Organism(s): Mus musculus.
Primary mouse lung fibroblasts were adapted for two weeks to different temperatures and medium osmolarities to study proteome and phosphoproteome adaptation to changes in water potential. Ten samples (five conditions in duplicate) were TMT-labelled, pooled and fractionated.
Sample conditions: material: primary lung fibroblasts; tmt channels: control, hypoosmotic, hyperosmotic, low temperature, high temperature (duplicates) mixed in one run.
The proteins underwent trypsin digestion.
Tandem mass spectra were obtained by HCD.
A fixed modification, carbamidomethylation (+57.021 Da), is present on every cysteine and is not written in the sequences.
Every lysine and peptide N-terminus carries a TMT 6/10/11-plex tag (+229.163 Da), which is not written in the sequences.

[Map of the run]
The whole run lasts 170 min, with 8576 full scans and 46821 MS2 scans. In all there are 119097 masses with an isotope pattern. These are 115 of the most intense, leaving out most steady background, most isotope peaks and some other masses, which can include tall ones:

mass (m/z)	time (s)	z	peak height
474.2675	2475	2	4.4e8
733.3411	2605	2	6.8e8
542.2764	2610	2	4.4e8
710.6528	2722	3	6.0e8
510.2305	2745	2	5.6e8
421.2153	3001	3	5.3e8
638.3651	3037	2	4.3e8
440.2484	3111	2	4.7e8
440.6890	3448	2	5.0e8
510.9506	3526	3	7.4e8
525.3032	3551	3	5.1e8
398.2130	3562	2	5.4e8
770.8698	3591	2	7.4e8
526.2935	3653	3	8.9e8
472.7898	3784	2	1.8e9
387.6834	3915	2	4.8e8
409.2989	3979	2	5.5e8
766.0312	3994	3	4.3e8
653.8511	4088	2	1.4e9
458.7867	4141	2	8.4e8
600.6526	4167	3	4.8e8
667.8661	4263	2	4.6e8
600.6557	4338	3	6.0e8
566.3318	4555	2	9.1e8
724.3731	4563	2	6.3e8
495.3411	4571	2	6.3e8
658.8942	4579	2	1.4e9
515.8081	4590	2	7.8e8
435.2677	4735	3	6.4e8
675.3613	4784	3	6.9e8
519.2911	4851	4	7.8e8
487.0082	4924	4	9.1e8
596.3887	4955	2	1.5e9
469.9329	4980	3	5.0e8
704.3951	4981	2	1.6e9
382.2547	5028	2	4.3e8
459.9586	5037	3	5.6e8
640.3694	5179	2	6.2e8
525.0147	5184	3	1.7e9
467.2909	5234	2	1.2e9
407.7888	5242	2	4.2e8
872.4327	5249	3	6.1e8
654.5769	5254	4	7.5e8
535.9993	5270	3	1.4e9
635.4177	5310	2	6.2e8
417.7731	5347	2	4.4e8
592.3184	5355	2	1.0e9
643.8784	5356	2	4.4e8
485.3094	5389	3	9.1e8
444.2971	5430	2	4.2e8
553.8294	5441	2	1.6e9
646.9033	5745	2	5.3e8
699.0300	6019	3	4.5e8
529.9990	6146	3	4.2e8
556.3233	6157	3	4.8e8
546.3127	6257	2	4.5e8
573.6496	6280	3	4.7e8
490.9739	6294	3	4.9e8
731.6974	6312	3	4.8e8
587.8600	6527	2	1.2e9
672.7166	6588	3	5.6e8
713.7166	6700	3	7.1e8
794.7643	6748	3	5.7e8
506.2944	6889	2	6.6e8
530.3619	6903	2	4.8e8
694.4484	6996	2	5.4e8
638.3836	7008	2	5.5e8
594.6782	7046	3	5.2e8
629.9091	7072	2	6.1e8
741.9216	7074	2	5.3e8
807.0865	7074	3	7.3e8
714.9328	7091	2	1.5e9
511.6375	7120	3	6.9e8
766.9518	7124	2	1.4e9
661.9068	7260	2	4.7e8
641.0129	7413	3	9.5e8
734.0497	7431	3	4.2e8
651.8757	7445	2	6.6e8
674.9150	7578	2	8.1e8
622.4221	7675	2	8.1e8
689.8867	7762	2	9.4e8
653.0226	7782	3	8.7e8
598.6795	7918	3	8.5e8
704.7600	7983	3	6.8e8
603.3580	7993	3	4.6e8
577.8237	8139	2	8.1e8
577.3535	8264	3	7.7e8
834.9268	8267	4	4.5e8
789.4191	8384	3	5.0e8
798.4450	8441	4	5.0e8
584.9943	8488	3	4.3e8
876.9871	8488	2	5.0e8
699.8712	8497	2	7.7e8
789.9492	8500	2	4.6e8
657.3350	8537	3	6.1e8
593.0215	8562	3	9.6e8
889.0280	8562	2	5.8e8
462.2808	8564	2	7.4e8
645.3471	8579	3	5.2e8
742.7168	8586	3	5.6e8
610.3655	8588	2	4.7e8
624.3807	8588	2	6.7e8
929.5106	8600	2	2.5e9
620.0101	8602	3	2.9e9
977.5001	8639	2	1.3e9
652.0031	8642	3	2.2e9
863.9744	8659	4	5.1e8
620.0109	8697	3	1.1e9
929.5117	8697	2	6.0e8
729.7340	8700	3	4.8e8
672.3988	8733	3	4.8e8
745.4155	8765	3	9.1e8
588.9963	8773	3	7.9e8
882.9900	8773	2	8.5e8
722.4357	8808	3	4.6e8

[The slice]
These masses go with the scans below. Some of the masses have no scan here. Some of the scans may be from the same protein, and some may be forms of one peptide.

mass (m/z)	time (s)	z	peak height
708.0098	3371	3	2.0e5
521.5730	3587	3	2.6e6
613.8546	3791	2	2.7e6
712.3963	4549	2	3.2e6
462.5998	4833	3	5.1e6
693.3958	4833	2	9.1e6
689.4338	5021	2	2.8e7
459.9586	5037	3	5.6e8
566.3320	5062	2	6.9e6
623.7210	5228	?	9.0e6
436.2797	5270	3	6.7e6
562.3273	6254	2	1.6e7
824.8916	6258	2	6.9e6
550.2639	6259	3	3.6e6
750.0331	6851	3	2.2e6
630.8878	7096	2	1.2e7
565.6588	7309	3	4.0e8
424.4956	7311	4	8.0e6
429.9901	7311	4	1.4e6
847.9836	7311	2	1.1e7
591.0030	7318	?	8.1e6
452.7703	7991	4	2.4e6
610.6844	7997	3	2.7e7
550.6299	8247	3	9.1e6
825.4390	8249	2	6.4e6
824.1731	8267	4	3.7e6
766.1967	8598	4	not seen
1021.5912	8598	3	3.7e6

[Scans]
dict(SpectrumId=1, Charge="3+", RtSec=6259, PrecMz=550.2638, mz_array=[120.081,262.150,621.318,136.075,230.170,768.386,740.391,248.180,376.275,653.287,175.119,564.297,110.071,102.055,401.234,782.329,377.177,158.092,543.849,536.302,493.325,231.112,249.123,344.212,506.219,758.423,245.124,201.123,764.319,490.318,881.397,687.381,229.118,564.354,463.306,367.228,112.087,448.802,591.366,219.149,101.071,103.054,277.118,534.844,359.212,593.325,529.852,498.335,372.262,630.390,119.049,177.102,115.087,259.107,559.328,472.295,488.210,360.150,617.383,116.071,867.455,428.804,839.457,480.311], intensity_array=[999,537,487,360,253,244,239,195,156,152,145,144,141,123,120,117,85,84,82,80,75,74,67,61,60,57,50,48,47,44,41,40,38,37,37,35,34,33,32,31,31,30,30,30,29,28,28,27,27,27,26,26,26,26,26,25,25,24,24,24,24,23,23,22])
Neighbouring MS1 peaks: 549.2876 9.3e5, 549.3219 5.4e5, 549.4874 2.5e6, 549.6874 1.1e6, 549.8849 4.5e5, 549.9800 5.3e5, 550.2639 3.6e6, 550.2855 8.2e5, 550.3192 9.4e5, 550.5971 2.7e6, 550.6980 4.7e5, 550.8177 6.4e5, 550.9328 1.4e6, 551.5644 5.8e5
Best candidate: NGYGFVEFEDSR
Match probability: 99%
Source protein: Serine/arginine-rich splicing factor 6 (Srsf6, Q3TWW8)
Fragment annotation:
175.119 y1
262.150 y2
377.177 y3
506.219 y4
653.287 y5
782.329 y6
881.397 y7
344.212 b1
401.234 b2
564.297 b3
621.318 b4
768.386 b5
867.455 b6
158.092 y1-NH3
245.124 y2-NH3
360.150 y3-NH3
488.210 y4-H2O
764.319 y6-H2O
536.302 a3
593.325 a4
740.391 a5
839.457 a6
201.123 int(VE-CO)
229.118 int(VE)
249.123 int(EF-CO)
259.107 int(EF-H2O)
277.118 int(EF)
102.055 Imm-E
112.087 Imm-R-NH3
120.081 Imm-F
136.075 Imm-Y
230.170 tag ion

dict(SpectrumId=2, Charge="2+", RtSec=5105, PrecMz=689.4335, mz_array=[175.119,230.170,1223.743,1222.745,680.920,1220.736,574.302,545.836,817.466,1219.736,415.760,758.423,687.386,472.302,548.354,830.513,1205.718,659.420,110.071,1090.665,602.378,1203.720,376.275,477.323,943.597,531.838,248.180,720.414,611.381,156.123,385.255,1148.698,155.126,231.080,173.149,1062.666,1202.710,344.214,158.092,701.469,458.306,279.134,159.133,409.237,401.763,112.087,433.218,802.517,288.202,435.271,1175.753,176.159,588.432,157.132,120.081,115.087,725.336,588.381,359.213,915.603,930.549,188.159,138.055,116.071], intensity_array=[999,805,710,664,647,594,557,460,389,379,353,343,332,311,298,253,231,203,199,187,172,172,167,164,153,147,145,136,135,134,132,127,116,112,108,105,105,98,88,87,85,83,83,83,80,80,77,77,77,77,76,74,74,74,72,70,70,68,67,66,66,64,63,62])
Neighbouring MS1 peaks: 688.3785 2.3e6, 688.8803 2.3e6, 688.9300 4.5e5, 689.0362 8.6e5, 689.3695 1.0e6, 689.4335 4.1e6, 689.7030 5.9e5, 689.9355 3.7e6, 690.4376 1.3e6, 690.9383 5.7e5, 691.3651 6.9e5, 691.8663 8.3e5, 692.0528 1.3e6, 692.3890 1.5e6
Best candidate: NKEIFLR
Match probability: 99%
Source protein: Heat shock protein HSP 90-beta (Hsp90ab1, P11499) (or a close relative)
Fragment annotation:
175.119 y1
288.202 y2
435.271 y3
548.354 y4
344.214 b1
701.469 b2
830.513 b3
943.597 b4
472.302 b4²⁺
1090.665 b5
545.836 b5²⁺
602.378 b6²⁺
158.092 y1-NH3
802.517 a3
915.603 a4
1062.666 a5
680.920 prec-NH3²⁺
112.087 Imm-R-NH3
120.081 Imm-F
230.170 tag ion

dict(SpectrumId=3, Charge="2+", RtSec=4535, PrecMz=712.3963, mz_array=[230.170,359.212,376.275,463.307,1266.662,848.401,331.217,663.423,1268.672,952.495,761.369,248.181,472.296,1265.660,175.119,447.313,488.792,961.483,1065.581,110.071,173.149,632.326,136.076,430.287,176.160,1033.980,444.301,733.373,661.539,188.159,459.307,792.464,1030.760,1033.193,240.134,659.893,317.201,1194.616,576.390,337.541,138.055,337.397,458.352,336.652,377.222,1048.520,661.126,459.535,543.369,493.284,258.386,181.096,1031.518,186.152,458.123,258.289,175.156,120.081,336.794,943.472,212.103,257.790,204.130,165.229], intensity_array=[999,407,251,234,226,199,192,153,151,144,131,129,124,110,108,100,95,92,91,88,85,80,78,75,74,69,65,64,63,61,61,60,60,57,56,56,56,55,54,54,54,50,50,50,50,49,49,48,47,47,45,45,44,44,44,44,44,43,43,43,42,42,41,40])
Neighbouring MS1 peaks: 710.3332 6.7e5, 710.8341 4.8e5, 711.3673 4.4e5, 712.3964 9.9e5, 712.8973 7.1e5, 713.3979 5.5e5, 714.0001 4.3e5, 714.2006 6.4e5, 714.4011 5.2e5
Best candidate: EICESISK
Match probability: 99%
Source protein: Protein SAAL1 (Saal1, Q9D2C2)
Fragment annotation:
376.275 y1
463.307 y2
576.390 y3
663.423 y4
792.464 y5
952.495 y6
1065.581 y7
359.212 b1
472.296 b2
632.326 b3
761.369 b4
848.401 b5
961.483 b6
1048.520 b7
943.472 b6-H2O
331.217 a1
444.301 a2
733.373 a4
230.170 tag ion

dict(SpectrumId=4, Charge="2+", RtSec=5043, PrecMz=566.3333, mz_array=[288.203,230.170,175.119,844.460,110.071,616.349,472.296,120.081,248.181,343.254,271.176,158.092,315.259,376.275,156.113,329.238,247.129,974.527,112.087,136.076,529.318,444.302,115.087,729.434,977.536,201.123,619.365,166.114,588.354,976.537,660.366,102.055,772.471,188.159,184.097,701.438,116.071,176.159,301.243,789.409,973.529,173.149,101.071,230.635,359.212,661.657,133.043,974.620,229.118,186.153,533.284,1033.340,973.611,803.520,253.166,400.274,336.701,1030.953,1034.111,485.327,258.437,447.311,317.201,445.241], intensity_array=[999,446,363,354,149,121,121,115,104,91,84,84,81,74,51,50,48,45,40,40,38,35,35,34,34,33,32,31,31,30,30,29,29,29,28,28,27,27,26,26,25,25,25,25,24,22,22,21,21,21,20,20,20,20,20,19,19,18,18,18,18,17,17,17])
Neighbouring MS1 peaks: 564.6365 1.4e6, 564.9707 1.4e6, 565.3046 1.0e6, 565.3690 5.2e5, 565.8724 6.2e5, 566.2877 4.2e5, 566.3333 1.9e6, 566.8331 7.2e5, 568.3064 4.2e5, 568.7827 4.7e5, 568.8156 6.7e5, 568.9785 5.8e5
Best candidate: IEGSIDIR
Match probability: 99%
Source protein: 1-phosphatidylinositol 4,5-bisphosphate phosphodiesterase gamma-1 (Plcg1, Q62077)
Fragment annotation:
175.119 y1
288.203 y2
660.366 y6
789.409 y7
343.254 b1
472.296 b2
529.318 b3
616.349 b4
729.434 b5
844.460 b6
158.092 y1-NH3
271.176 y2-NH3
315.259 a1
444.302 a2
588.354 a4
701.438 a5
201.123 int(SI)
229.118 int(ID)
102.055 Imm-E
112.087 Imm-R-NH3
230.170 tag ion

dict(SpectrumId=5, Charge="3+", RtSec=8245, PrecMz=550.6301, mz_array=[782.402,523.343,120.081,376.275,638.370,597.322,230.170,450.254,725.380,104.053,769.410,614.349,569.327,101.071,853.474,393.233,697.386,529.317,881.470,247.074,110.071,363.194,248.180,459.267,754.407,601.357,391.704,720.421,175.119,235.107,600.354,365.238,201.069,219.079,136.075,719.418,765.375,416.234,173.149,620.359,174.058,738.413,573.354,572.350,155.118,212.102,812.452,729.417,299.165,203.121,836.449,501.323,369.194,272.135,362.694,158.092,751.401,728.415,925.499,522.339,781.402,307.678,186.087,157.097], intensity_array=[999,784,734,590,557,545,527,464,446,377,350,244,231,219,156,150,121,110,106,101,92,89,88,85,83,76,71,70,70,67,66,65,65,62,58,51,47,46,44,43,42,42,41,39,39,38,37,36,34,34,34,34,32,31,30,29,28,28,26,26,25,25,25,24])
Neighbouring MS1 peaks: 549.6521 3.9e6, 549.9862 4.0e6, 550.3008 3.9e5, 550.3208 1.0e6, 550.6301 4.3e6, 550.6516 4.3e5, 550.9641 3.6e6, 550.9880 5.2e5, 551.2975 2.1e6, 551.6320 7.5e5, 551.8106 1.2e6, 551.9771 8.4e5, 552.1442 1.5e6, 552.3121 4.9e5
Best candidate: YGFQGVMDFK
Match probability: 99%
Source protein: Phytanoyl-CoA dioxygenase, peroxisomal (Phyh, O35386)
Fragment annotation:
376.275 y1
523.343 y2
638.370 y3
769.410 y4
925.499 y6
393.233 b1
450.254 b2
597.322 b3
725.380 b4
782.402 b5
881.470 b6
620.359 y3-H2O
751.401 y4-H2O
765.375 b5-NH3
365.238 a1
569.327 a3
697.386 a4
754.407 a5
853.474 a6
157.097 int(GV)
158.092 int(QG-CO)
186.087 int(QG)
219.079 int(MD-CO)
247.074 int(MD)
101.071 Imm-Q
104.053 Imm-M
120.081 Imm-F
136.075 Imm-Y
230.170 tag ion
Probable second peptide in the scan: EGIAQTVFLGLNR [z=3] - y1 175.119, b2 416.234, y4 459.267, b3 529.317, y5 572.350, b4 600.354, y6 719.418, b5 728.415

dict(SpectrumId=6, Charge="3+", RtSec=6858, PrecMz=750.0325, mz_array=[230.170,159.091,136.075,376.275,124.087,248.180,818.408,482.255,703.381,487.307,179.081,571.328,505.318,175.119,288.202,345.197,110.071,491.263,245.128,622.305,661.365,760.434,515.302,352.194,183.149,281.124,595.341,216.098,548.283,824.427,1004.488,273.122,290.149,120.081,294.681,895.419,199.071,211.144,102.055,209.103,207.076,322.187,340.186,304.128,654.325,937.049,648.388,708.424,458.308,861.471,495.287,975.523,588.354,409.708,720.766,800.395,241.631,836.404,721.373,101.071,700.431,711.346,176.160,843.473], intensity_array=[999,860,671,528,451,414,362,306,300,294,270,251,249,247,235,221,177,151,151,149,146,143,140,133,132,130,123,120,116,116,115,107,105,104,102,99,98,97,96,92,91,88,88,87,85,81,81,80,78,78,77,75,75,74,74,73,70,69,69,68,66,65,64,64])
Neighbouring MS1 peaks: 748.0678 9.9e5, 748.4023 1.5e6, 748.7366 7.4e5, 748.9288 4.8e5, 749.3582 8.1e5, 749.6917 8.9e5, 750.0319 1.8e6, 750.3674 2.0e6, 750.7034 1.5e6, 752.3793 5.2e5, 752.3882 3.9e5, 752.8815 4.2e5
Best candidate: SSSMVDGENSYCLEAIVR via the M+2 peak
Match probability: 55%
Source protein: Unconventional myosin-Vb (Myo5b, P21271), if the peptide is right
Fragment annotation:
175.119 y1
458.308 y4
700.431 y6
491.263 b3
622.305 b4
721.373 b5
836.404 b6
102.055 Imm-E
136.075 Imm-Y
230.170 tag ion

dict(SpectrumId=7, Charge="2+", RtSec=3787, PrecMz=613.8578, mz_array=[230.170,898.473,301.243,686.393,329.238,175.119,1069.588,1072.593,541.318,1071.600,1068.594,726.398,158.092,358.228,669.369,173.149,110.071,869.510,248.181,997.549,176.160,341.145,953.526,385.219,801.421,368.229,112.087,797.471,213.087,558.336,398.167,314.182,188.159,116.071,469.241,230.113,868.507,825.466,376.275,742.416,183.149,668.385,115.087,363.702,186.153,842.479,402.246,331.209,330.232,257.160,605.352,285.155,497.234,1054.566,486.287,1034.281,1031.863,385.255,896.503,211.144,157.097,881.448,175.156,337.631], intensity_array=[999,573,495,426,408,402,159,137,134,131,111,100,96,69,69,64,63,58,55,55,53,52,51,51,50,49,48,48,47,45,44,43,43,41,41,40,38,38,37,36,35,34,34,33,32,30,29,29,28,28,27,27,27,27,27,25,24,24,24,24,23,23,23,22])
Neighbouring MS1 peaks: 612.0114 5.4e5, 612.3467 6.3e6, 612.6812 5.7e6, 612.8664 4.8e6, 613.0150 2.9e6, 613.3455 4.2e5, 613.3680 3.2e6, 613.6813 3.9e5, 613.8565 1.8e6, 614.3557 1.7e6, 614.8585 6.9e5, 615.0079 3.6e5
Best candidate: VPDQGVAGVR
Match probability: 99%
Source protein: Unconventional myosin-Ie (Myo1e, E9Q634)
Fragment annotation:
175.119 y1
331.209 y3
402.246 y4
558.336 y6
686.393 y7
801.421 y8
898.473 y9
329.238 b1
541.318 b3
726.398 b5
825.466 b6
896.503 b7
953.526 b8
158.092 y1-NH3
257.160 y2-NH3
314.182 y3-NH3
385.219 y4-NH3
881.448 y9-NH3
301.243 a1
797.471 a6
868.507 a7
157.097 int(GV)
213.087 int(PD)
285.155 int(QGV)
341.145 int(PDQ)
398.167 int(PDQG)
497.234 int(PDQGV)
112.087 Imm-R-NH3
230.170 tag ion

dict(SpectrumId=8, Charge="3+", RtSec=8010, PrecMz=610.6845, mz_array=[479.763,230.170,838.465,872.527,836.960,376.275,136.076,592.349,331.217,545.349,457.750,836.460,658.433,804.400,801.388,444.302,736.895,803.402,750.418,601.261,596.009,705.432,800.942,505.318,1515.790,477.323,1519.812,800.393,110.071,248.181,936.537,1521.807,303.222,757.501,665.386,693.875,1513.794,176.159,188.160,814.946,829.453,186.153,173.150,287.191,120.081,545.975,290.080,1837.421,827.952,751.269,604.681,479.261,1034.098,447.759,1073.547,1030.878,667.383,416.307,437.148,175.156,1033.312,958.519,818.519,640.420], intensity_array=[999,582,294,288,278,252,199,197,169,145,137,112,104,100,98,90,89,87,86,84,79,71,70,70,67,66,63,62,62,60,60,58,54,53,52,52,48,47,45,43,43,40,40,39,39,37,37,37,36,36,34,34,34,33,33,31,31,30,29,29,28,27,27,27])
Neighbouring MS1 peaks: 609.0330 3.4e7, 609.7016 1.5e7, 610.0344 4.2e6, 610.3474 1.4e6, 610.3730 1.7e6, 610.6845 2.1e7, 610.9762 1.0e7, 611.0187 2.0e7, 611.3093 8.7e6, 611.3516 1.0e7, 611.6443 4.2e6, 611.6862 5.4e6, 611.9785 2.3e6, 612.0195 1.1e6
Best candidate: unassigned

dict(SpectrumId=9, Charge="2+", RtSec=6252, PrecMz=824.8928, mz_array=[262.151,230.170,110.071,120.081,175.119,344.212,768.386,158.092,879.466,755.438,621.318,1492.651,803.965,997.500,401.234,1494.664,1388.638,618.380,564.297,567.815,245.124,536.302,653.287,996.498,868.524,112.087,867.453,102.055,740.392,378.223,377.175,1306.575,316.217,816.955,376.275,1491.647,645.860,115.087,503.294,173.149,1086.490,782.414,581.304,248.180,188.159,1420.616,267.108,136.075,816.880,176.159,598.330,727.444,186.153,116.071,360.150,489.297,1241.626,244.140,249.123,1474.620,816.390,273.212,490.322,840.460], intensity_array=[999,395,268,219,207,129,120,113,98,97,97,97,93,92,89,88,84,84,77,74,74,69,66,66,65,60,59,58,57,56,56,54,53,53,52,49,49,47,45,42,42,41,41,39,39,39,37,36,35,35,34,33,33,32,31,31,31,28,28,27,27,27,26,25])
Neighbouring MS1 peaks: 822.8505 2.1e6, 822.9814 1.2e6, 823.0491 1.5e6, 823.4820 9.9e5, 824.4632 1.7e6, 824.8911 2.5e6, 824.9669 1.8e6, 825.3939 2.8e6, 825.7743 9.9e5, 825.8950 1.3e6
Same neutral mass as scan 1, at another charge and at about the same time. Shared peaks include that scan's b3, b4, b5, b6, y1, y2, y3 and y5.
Best candidate: NGYGFVEFEDSR
Match probability: 99%
Source protein: Serine/arginine-rich splicing factor 6 (Srsf6, Q3TWW8)
Fragment annotation:
175.119 y1
262.151 y2
377.175 y3
653.287 y5
344.212 b1
401.234 b2
564.297 b3
621.318 b4
768.386 b5
867.453 b6
996.498 b7
158.092 y1-NH3
244.140 y2-H2O
245.124 y2-NH3
360.150 y3-NH3
316.217 a1
536.302 a3
740.392 a5
102.055 Imm-E
112.087 Imm-R-NH3
120.081 Imm-F
136.075 Imm-Y
230.170 tag ion
Probable second peptide in the scan: LFQHLHEVGYAAPPSPPQTR [z=3] - b2 490.322, y5 598.330, b3 618.380, b4 755.438, y7 782.414, b5 868.524, y8 879.466, y12 1241.626

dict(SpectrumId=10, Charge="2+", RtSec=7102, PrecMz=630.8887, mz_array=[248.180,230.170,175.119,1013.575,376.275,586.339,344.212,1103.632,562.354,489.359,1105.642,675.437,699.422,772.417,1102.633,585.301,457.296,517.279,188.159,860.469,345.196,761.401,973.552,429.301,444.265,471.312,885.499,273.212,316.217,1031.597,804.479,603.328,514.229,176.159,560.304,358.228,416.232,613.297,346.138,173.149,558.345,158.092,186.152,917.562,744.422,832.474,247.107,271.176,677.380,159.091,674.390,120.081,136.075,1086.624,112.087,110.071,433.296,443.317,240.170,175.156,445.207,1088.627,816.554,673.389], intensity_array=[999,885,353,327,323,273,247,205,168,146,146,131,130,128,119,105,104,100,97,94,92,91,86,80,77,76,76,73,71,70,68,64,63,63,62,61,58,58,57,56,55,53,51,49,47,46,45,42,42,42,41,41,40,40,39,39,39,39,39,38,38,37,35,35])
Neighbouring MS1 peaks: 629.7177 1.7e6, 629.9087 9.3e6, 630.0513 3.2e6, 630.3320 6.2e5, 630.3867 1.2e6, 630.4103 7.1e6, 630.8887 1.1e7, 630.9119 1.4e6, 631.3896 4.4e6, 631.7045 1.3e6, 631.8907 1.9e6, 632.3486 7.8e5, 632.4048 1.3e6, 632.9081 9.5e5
Best candidate: AGLIDWK
Match probability: 55%
Lower-ranked matches: GGLEWLK, probability 20%
Different peptides fit this precursor.
Source protein: Periplakin (Ppl, Q9R269), if the peptide is right
Fragment annotation under the best match:
376.275 y1
562.354 y2
677.380 y3
358.228 b2
471.312 b3
699.422 b5
885.499 b6
273.212 a1
443.317 a3
159.091 Imm-W
230.170 tag ion

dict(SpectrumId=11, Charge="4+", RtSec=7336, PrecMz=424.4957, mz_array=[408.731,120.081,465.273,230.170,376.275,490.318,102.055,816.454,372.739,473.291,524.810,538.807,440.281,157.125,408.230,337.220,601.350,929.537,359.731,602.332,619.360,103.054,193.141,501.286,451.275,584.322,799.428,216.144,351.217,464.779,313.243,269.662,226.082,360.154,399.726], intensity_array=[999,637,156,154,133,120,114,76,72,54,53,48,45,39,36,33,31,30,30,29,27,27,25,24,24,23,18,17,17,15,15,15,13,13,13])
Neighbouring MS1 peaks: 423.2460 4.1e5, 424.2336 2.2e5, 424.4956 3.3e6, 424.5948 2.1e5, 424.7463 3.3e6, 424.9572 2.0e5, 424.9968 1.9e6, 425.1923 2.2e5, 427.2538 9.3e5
Best candidate: RAPFDLFENK
Match probability: 99%
Source protein: Heat shock protein HSP 90-beta (Hsp90ab1, P11499)
Fragment annotation:
376.275 y1
490.318 y2
619.360 y3
351.217 b4²⁺
816.454 b5
408.731 b5²⁺
929.537 b6
465.273 b6²⁺
538.807 b7²⁺
473.291 y2-NH3
601.350 y3-H2O
602.332 y3-NH3
440.281 b2-NH3
799.428 b5-NH3
399.726 b5-H2O²⁺
360.154 int(PFD)
102.055 Imm-E
120.081 Imm-F
230.170 tag ion

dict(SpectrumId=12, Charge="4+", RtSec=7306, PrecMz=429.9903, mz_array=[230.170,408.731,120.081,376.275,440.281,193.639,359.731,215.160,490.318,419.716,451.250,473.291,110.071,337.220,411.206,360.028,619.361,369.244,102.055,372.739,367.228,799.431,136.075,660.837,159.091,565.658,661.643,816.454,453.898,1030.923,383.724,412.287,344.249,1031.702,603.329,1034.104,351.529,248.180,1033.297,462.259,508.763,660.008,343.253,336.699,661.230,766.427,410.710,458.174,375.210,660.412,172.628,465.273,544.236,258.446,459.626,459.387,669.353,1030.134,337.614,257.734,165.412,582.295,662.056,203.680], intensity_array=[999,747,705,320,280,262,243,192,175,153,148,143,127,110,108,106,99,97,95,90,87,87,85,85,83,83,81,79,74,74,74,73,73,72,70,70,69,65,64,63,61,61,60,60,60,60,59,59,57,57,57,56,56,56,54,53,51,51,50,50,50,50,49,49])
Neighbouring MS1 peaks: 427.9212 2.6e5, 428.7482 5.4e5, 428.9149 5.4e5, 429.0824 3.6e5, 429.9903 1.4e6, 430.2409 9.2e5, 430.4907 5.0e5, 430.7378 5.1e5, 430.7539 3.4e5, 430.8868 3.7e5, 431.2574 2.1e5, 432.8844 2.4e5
Best candidate: none found

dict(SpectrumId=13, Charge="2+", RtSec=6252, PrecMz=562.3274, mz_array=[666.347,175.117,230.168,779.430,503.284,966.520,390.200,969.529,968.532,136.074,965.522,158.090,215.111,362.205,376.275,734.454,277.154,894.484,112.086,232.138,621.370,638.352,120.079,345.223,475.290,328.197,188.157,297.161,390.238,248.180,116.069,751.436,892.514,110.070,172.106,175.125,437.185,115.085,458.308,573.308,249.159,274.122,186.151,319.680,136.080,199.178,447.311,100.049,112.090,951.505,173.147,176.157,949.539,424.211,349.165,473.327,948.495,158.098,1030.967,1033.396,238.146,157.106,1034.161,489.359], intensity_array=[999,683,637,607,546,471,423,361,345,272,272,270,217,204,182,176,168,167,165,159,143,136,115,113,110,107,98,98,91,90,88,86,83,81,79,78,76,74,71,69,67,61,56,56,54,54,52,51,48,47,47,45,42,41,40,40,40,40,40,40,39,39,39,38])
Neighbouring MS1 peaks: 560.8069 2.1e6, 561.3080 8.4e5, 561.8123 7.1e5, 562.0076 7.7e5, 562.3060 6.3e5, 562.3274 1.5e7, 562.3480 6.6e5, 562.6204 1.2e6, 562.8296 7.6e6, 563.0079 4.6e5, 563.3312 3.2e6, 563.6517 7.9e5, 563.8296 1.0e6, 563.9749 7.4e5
Best candidate: CLYLIGR
Match probability: 99%
Source protein: Unconventional myosin-Ie (Myo1e, E9Q634)
Fragment annotation:
175.117 y1
232.138 y2
345.223 y3
458.308 y4
621.370 y5
734.454 y6
390.200 b1
503.284 b2
666.347 b3
779.430 b4
892.514 b5
949.539 b6
157.106 y1-H2O
158.090 y1-NH3
215.111 y2-NH3
328.197 y3-NH3
362.205 a1
475.290 a2
638.352 a3
751.436 a4
249.159 int(LY-CO)
277.154 int(LY)
390.238 int(LYL)
112.086 Imm-R-NH3
136.074 Imm-Y
230.168 tag ion

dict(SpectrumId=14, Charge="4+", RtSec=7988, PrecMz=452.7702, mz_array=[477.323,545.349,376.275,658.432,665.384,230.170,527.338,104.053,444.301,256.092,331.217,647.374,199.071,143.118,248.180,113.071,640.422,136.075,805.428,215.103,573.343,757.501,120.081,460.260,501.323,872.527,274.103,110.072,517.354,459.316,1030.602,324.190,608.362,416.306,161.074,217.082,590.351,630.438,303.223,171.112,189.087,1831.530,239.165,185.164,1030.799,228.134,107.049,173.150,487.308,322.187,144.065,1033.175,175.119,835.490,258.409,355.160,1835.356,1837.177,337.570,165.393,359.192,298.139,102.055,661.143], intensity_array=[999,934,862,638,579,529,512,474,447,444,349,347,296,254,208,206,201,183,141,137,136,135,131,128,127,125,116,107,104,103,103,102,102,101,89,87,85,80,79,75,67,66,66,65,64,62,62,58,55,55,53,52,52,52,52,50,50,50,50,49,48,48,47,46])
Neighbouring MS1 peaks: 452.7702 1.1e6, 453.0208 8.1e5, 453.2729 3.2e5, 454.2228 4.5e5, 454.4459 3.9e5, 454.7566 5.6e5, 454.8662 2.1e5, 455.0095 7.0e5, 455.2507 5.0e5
Best candidate: TLTIVDTGIGMTK
Match probability: 50%
Lower-ranked matches: TLTLVDTGIGMTK, probability 50%
The I/L forms fit the peaks equally well.
Source protein: Heat shock protein HSP 90-beta (Hsp90ab1, P11499) (or a close relative)
Fragment annotation under the best match:
376.275 y1
477.323 y2
239.165 y2²⁺
608.362 y3
665.384 y4
835.490 y6
331.217 b1
444.301 b2
545.349 b3
658.432 b4
757.501 b5
872.527 b6
1030.602 b8
459.316 y2-H2O
590.351 y3-H2O
647.374 y4-H2O
324.190 y4-H2O²⁺
460.260 y7-NH3²⁺
527.338 b3-H2O
640.422 b4-H2O
303.223 a1
416.306 a2
517.354 a3
630.438 a4
143.118 int(GI-CO)
171.112 int(GI)
189.087 int(DT-CO)
199.071 int(DT-H2O)
215.103 int(VD)
217.082 int(DT)
228.134 int(GIG)
256.092 int(DTG-H2O)
274.103 int(DTG)
104.053 Imm-M
230.170 tag ion

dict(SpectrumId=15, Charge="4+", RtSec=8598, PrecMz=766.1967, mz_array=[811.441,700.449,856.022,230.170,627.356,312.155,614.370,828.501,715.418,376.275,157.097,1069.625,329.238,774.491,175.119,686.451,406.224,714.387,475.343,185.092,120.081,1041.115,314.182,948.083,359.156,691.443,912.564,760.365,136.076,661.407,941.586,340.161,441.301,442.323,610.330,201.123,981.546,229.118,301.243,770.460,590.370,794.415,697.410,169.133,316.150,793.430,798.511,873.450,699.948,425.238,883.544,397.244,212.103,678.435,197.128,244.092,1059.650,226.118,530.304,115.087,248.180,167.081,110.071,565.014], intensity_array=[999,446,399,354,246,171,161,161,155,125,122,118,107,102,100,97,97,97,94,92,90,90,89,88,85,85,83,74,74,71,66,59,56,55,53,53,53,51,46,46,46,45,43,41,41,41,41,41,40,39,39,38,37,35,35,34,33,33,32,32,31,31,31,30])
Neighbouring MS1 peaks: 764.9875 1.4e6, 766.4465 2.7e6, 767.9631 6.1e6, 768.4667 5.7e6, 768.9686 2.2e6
Best candidate: VLGDTLLTKPVDIAADGLPSPNQLR
Match probability: 99%
Source protein: 1-phosphatidylinositol 4,5-bisphosphate phosphodiesterase gamma-1 (Plcg1, Q62077)
Fragment annotation:
175.119 y1
530.304 y4
627.356 y5
314.182 y5²⁺
714.387 y6
811.441 y7
406.224 y7²⁺
981.546 y9
329.238 b1
442.323 b2
614.370 b4
715.418 b5
828.501 b6
941.586 b7
700.449 b9²⁺
798.511 b11²⁺
856.022 b12²⁺
912.564 b13²⁺
948.083 b14²⁺
1041.115 b16²⁺
1069.625 b17²⁺
610.330 y5-NH3
793.430 y7-H2O
794.415 y7-NH3
697.410 b5-H2O
691.443 b9-H2O²⁺
301.243 a1
157.097 int(PS-CO)
167.081 int(PS-H2O)
169.133 int(PV-CO)
185.092 int(PS)
197.128 int(PV)
201.123 int(DI-CO)
212.103 int(PN)
229.118 int(DI)
244.092 int(ADG)
312.155 int(PVD)
340.161 int(PNQ)
425.238 int(PVDI)
230.170 tag ion

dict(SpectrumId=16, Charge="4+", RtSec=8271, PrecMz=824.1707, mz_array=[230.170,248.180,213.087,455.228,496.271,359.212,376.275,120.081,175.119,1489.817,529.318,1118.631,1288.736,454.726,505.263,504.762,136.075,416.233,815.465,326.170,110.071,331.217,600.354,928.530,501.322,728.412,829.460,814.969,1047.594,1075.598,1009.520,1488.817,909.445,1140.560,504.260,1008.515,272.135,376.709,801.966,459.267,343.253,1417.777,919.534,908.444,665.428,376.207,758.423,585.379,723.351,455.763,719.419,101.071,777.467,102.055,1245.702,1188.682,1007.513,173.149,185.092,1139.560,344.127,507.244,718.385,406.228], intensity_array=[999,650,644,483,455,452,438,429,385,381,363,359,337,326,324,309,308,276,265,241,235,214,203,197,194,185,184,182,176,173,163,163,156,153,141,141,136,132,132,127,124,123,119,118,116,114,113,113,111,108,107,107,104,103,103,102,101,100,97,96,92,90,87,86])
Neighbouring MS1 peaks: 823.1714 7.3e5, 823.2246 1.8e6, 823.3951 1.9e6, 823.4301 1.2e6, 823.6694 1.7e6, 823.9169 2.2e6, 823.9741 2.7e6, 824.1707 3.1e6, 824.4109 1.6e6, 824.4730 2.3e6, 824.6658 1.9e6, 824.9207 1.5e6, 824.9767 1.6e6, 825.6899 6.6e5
Best candidate: LAEGSAYEEVPTSVMYSENDISNSIK via the M+2 peak
Match probability: 55%
Source protein: 1-phosphatidylinositol 4,5-bisphosphate phosphodiesterase gamma-1 (Plcg1, Q62077), if the peptide is right
Fragment annotation:
376.275 y1
777.467 y5
908.444 y14²⁺
343.253 b1
600.354 b4
758.423 b6
102.055 Imm-E
136.075 Imm-Y
230.170 tag ion

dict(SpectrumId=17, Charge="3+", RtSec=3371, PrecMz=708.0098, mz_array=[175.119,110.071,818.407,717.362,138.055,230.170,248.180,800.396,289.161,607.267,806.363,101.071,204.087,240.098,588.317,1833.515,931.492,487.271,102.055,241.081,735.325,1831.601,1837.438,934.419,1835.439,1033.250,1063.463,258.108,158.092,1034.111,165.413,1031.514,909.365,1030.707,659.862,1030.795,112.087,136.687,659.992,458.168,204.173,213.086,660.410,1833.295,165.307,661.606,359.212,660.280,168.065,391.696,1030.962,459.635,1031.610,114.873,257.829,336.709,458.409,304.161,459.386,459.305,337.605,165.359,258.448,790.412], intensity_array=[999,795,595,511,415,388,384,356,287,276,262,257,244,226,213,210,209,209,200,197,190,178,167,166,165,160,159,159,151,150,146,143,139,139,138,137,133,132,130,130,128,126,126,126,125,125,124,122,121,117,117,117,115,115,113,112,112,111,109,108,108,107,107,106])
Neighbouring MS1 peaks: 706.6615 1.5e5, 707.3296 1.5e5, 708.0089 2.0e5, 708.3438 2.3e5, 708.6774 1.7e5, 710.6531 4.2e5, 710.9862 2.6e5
Best candidate: EQTETIQEQAQSETDR
Match probability: 99%
Source protein: A-kinase anchor protein 9 (Akap9, Q70FJ1)
Fragment annotation:
175.119 y1
607.267 y5
735.325 y6
806.363 y7
934.419 y8
1063.463 y9
359.212 b1
487.271 b2
588.317 b3
717.362 b4
818.407 b5
931.492 b6
158.092 y1-NH3
800.396 b5-H2O
790.412 a5
101.071 Imm-Q
102.055 Imm-E
112.087 Imm-R-NH3
230.170 tag ion

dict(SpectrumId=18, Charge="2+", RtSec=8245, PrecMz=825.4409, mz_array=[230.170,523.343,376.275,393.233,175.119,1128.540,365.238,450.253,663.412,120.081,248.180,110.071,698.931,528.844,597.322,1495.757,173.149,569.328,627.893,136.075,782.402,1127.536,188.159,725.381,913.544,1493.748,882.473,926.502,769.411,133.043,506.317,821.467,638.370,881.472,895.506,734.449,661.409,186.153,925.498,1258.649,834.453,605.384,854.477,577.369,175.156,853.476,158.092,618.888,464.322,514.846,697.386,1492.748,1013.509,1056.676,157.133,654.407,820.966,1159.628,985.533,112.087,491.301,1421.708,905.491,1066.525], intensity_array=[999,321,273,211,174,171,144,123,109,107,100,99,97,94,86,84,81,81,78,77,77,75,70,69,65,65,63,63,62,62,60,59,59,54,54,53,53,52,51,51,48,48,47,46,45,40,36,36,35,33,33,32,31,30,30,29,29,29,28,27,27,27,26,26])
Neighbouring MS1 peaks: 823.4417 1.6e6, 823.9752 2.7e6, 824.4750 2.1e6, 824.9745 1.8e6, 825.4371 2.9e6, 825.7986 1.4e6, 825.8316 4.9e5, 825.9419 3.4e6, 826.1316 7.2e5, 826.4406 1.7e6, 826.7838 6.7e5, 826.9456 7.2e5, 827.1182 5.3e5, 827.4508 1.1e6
The same neutral mass as scan 5, in a different charge state and at about the same time. Shared peaks include that scan's b4, b5, b6, y1, y2, y3, y4 and y6.
Best candidate: YGFQGVMDFK
Match probability: 99%
Source protein: Phytanoyl-CoA dioxygenase, peroxisomal (Phyh, O35386)
Fragment annotation:
376.275 y1
523.343 y2
638.370 y3
769.411 y4
925.498 y6
393.233 b1
450.253 b2
597.322 b3
725.381 b4
782.402 b5
881.472 b6
1127.536 b8
506.317 y2-NH3
365.238 a1
569.328 a3
697.386 a4
853.476 a6
120.081 Imm-F
136.075 Imm-Y
230.170 tag ion

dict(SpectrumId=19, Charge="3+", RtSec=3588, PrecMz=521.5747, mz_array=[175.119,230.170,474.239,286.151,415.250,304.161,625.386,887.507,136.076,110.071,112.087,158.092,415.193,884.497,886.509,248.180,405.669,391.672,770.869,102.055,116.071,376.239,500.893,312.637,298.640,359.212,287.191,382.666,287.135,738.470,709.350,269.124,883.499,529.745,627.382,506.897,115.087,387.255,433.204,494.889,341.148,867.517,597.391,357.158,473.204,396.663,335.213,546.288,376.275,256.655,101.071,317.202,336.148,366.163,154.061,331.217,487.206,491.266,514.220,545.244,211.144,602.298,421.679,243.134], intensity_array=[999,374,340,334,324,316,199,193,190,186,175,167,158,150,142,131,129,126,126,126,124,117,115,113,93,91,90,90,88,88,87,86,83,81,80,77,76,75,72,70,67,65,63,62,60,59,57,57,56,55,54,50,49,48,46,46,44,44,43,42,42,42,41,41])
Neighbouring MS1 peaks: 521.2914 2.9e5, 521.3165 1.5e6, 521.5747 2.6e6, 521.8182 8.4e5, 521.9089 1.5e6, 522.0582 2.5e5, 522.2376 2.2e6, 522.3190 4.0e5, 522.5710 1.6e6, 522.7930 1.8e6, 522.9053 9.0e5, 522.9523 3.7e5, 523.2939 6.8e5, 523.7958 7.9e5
Best candidate: EDQTEYLEER + a sodium ion in place of a proton (+21.982 Da) (site open)
Match probability: 90%
Source protein: Heat shock protein HSP 90-beta (Hsp90ab1, P11499) (or a close relative)
Fragment annotation:
175.119 y1
304.161 y2
433.204 y3
546.288 y4
709.350 y5
545.244 y8²⁺
359.212 b1
474.239 b2
602.298 b3
158.092 y1-NH3
286.151 y2-H2O
287.135 y2-NH3
415.193 y3-H2O
331.217 a1
101.071 Imm-Q
102.055 Imm-E
112.087 Imm-R-NH3
136.076 Imm-Y
230.170 tag ion

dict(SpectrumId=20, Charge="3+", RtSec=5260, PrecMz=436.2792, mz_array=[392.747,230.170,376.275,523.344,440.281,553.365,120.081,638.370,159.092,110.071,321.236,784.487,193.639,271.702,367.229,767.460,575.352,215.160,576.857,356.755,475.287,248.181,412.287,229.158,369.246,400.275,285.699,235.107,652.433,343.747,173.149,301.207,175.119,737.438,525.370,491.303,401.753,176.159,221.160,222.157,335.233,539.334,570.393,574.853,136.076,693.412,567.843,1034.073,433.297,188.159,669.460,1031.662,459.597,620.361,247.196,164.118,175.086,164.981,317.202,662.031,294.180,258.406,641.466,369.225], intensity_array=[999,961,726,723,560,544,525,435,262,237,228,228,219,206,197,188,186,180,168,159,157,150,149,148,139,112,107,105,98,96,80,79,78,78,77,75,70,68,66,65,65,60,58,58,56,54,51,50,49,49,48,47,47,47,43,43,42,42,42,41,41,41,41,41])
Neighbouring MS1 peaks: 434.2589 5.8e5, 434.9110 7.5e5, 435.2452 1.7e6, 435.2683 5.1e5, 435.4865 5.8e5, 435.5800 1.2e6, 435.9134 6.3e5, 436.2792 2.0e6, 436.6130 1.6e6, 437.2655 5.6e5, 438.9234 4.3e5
Best candidate: RALVDFK
Match probability: 99%
Source protein: Coiled-coil domain-containing protein 86 (Ccdc86, Q9JJ89)
Fragment annotation:
376.275 y1
523.344 y2
638.370 y3
737.438 y4
369.225 y4²⁺
193.639 b1²⁺
229.158 b2²⁺
570.393 b3
285.699 b3²⁺
669.460 b4
335.233 b4²⁺
784.487 b5
392.747 b5²⁺
620.361 y3-H2O
440.281 b2-NH3
553.365 b3-NH3
652.433 b4-NH3
767.460 b5-NH3
641.466 a4
120.081 Imm-F
230.170 tag ion

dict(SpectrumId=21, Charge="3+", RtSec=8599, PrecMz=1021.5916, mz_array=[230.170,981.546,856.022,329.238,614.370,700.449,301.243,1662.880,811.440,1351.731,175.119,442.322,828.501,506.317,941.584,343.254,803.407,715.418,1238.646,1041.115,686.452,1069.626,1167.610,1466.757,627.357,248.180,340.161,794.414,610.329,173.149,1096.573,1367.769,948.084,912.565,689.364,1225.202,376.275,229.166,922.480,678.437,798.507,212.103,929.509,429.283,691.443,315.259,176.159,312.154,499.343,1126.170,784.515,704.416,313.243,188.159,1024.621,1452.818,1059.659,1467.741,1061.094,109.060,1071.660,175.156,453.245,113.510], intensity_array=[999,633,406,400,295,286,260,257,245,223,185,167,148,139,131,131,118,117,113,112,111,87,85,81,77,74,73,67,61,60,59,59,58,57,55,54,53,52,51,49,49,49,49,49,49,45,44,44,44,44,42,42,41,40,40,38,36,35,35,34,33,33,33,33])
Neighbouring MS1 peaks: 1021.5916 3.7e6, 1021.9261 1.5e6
Best candidate: VLGDTLLTKPVDIAADGLPSPNQLR via the M+1 peak
Match probability: 99%
Source protein: 1-phosphatidylinositol 4,5-bisphosphate phosphodiesterase gamma-1 (Plcg1, Q62077)
Fragment annotation:
175.119 y1
627.357 y5
811.440 y7
981.546 y9
1096.573 y10
1167.610 y11
1238.646 y12
1351.731 y13
1466.757 y14
1662.880 y16
1061.094 y18²⁺
329.238 b1
442.322 b2
499.343 b3
614.370 b4
715.418 b5
828.501 b6
941.584 b7
700.449 b9²⁺
798.507 b11²⁺
856.022 b12²⁺
912.565 b13²⁺
948.084 b14²⁺
1041.115 b16²⁺
1069.626 b17²⁺
1126.170 b18²⁺
610.329 y5-NH3
794.414 y7-NH3
1024.621 b8-H2O
691.443 b9-H2O²⁺
301.243 a1
212.103 int(PN)
312.154 int(PVD)
340.161 int(PNQ)
453.245 int(PNQL)
230.170 tag ion

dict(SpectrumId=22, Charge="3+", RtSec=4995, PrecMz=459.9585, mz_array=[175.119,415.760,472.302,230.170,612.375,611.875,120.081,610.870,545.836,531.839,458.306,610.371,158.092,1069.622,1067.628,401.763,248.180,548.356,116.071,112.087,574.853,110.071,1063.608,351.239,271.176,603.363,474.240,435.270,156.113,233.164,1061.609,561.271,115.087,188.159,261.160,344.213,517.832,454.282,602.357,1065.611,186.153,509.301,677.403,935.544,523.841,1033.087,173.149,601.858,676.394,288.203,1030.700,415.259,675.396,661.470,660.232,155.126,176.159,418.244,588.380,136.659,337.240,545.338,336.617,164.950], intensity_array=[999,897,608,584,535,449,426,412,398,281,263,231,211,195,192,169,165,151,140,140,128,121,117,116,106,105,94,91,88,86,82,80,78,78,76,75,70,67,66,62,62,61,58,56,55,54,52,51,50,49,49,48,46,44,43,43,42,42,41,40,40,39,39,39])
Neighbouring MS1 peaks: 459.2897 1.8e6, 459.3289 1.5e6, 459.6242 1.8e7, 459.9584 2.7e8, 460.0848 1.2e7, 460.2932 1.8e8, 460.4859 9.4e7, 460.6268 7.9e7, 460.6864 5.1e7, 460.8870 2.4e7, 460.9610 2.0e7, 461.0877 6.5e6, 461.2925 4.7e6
The same neutral mass as scan 2, at another charge, but 2 min earlier. Shared peaks include scan 2's b1, b4²⁺, b5²⁺, y1, y2, y3 and y4.
Best candidate: NKEIFLR
Match probability: 99%
Source protein: Heat shock protein HSP 90-beta (Hsp90ab1, P11499) (or a close relative)
Fragment annotation:
175.119 y1
288.203 y2
435.270 y3
548.356 y4
677.403 y5
517.832 y6²⁺
344.213 b1
351.239 b2²⁺
415.760 b3²⁺
472.302 b4²⁺
545.836 b5²⁺
158.092 y1-NH3
271.176 y2-NH3
418.244 y3-NH3
454.282 prec-NH3³⁺
233.164 int(IF-CO)
261.160 int(IF)
112.087 Imm-R-NH3
120.081 Imm-F
230.170 tag ion

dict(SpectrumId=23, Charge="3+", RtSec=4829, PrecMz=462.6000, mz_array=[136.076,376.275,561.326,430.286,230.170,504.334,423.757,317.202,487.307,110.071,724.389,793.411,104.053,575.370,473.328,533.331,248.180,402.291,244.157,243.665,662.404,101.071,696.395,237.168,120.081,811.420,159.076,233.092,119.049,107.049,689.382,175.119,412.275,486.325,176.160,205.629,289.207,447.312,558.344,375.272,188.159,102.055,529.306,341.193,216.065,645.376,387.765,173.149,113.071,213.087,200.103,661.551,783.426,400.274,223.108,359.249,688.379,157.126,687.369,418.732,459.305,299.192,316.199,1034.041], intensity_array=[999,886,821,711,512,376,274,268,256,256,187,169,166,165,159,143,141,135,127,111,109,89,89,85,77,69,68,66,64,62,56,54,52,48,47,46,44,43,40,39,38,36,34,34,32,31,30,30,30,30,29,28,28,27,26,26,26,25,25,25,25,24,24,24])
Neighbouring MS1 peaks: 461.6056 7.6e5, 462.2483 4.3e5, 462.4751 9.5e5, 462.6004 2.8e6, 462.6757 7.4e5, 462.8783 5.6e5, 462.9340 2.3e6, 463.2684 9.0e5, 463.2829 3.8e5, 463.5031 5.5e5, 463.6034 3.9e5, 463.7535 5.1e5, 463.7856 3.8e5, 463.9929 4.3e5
Best candidate: SLMYSAQK
Match probability: 99%
Source protein: 1-phosphatidylinositol 4,5-bisphosphate phosphodiesterase gamma-1 (Plcg1, Q62077)
Fragment annotation:
376.275 y1
504.334 y2
575.370 y3
662.404 y4
317.202 b1
430.286 b2
561.326 b3
724.389 b4
811.420 b5
359.249 y1-NH3
486.325 y2-H2O
487.307 y2-NH3
244.157 y2-NH3²⁺
558.344 y3-NH3
645.376 y4-NH3
412.275 b2-H2O
793.411 b5-H2O
289.207 a1
402.291 a2
533.331 a3
696.395 a4
783.426 a5
159.076 int(SA)
200.103 int(AQ)
101.071 Imm-Q
104.053 Imm-M
136.076 Imm-Y
230.170 tag ion

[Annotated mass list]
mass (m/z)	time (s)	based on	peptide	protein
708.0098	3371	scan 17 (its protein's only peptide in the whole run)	EQTETIQEQAQSETDR	Akap9 (rests on one peptide)
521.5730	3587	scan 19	EDQTEYLEER plus a sodium ion in place of a proton (+21.982 Da), site not determined	Hsp90ab1 (or a close relative)
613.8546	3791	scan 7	VPDQGVAGVR	Myo1e
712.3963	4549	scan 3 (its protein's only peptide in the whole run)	EICESISK	Saal1 (rests on one peptide)
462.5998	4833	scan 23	SLMYSAQK	Plcg1
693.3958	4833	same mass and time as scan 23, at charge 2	SLMYSAQK	Plcg1
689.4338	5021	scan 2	NKEIFLR	Hsp90ab1 (or a close relative)
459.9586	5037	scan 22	NKEIFLR	Hsp90ab1 (or a close relative)
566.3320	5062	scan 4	IEGSIDIR	Plcg1
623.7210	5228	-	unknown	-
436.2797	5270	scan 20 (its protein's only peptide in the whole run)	RALVDFK	Ccdc86 (rests on one peptide)
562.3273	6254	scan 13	CLYLIGR	Myo1e
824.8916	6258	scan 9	NGYGFVEFEDSR	Srsf6
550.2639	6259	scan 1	NGYGFVEFEDSR	Srsf6
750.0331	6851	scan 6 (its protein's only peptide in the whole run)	SSSMVDGENSYCLEAIVR via the M+2 peak (uncertain)	Myo5b, if the peptide is right (rests on one peptide)
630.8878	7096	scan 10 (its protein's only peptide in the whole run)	AGLIDWK (uncertain)	Ppl, if the peptide is right (rests on one peptide)
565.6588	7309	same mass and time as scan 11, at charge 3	RAPFDLFENK	Hsp90ab1
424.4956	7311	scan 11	RAPFDLFENK	Hsp90ab1
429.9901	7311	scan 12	unknown	-
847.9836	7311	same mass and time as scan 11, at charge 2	RAPFDLFENK	Hsp90ab1
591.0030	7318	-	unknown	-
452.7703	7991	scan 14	TLTIVDTGIGMTK (I or L uncertain)	Hsp90ab1 (or a close relative)
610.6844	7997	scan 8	unknown	-
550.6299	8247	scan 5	YGFQGVMDFK	Phyh
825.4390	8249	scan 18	YGFQGVMDFK	Phyh
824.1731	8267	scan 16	LAEGSAYEEVPTSVMYSENDISNSIK via the M+2 peak (uncertain)	Plcg1, if the peptide is right
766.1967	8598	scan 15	VLGDTLLTKPVDIAADGLPSPNQLR	Plcg1
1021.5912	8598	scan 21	VLGDTLLTKPVDIAADGLPSPNQLR via the M+1 peak	Plcg1

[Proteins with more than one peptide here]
- Scans 2, 11, 14, 19 and 22: 4 peptides of Heat shock protein HSP 90-beta (Hsp90ab1, P11499). These scans cover residues 35-41, 83-95, 187-196 and 338-347 of its 724 residues. 3 of the peptides could also come from a close relative.
- Scans 4, 15, 21 and 23: 3 peptides of 1-phosphatidylinositol 4,5-bisphosphate phosphodiesterase gamma-1 (Plcg1, Q62077). These scans cover residues 69-76, 219-226 and 432-456 of its 1302 residues. Scan 16 may belong here too.
- Scans 7 and 13: 2 peptides of Unconventional myosin-Ie (Myo1e, E9Q634). These scans cover residues 790-796 and 1019-1028 of its 1107 residues.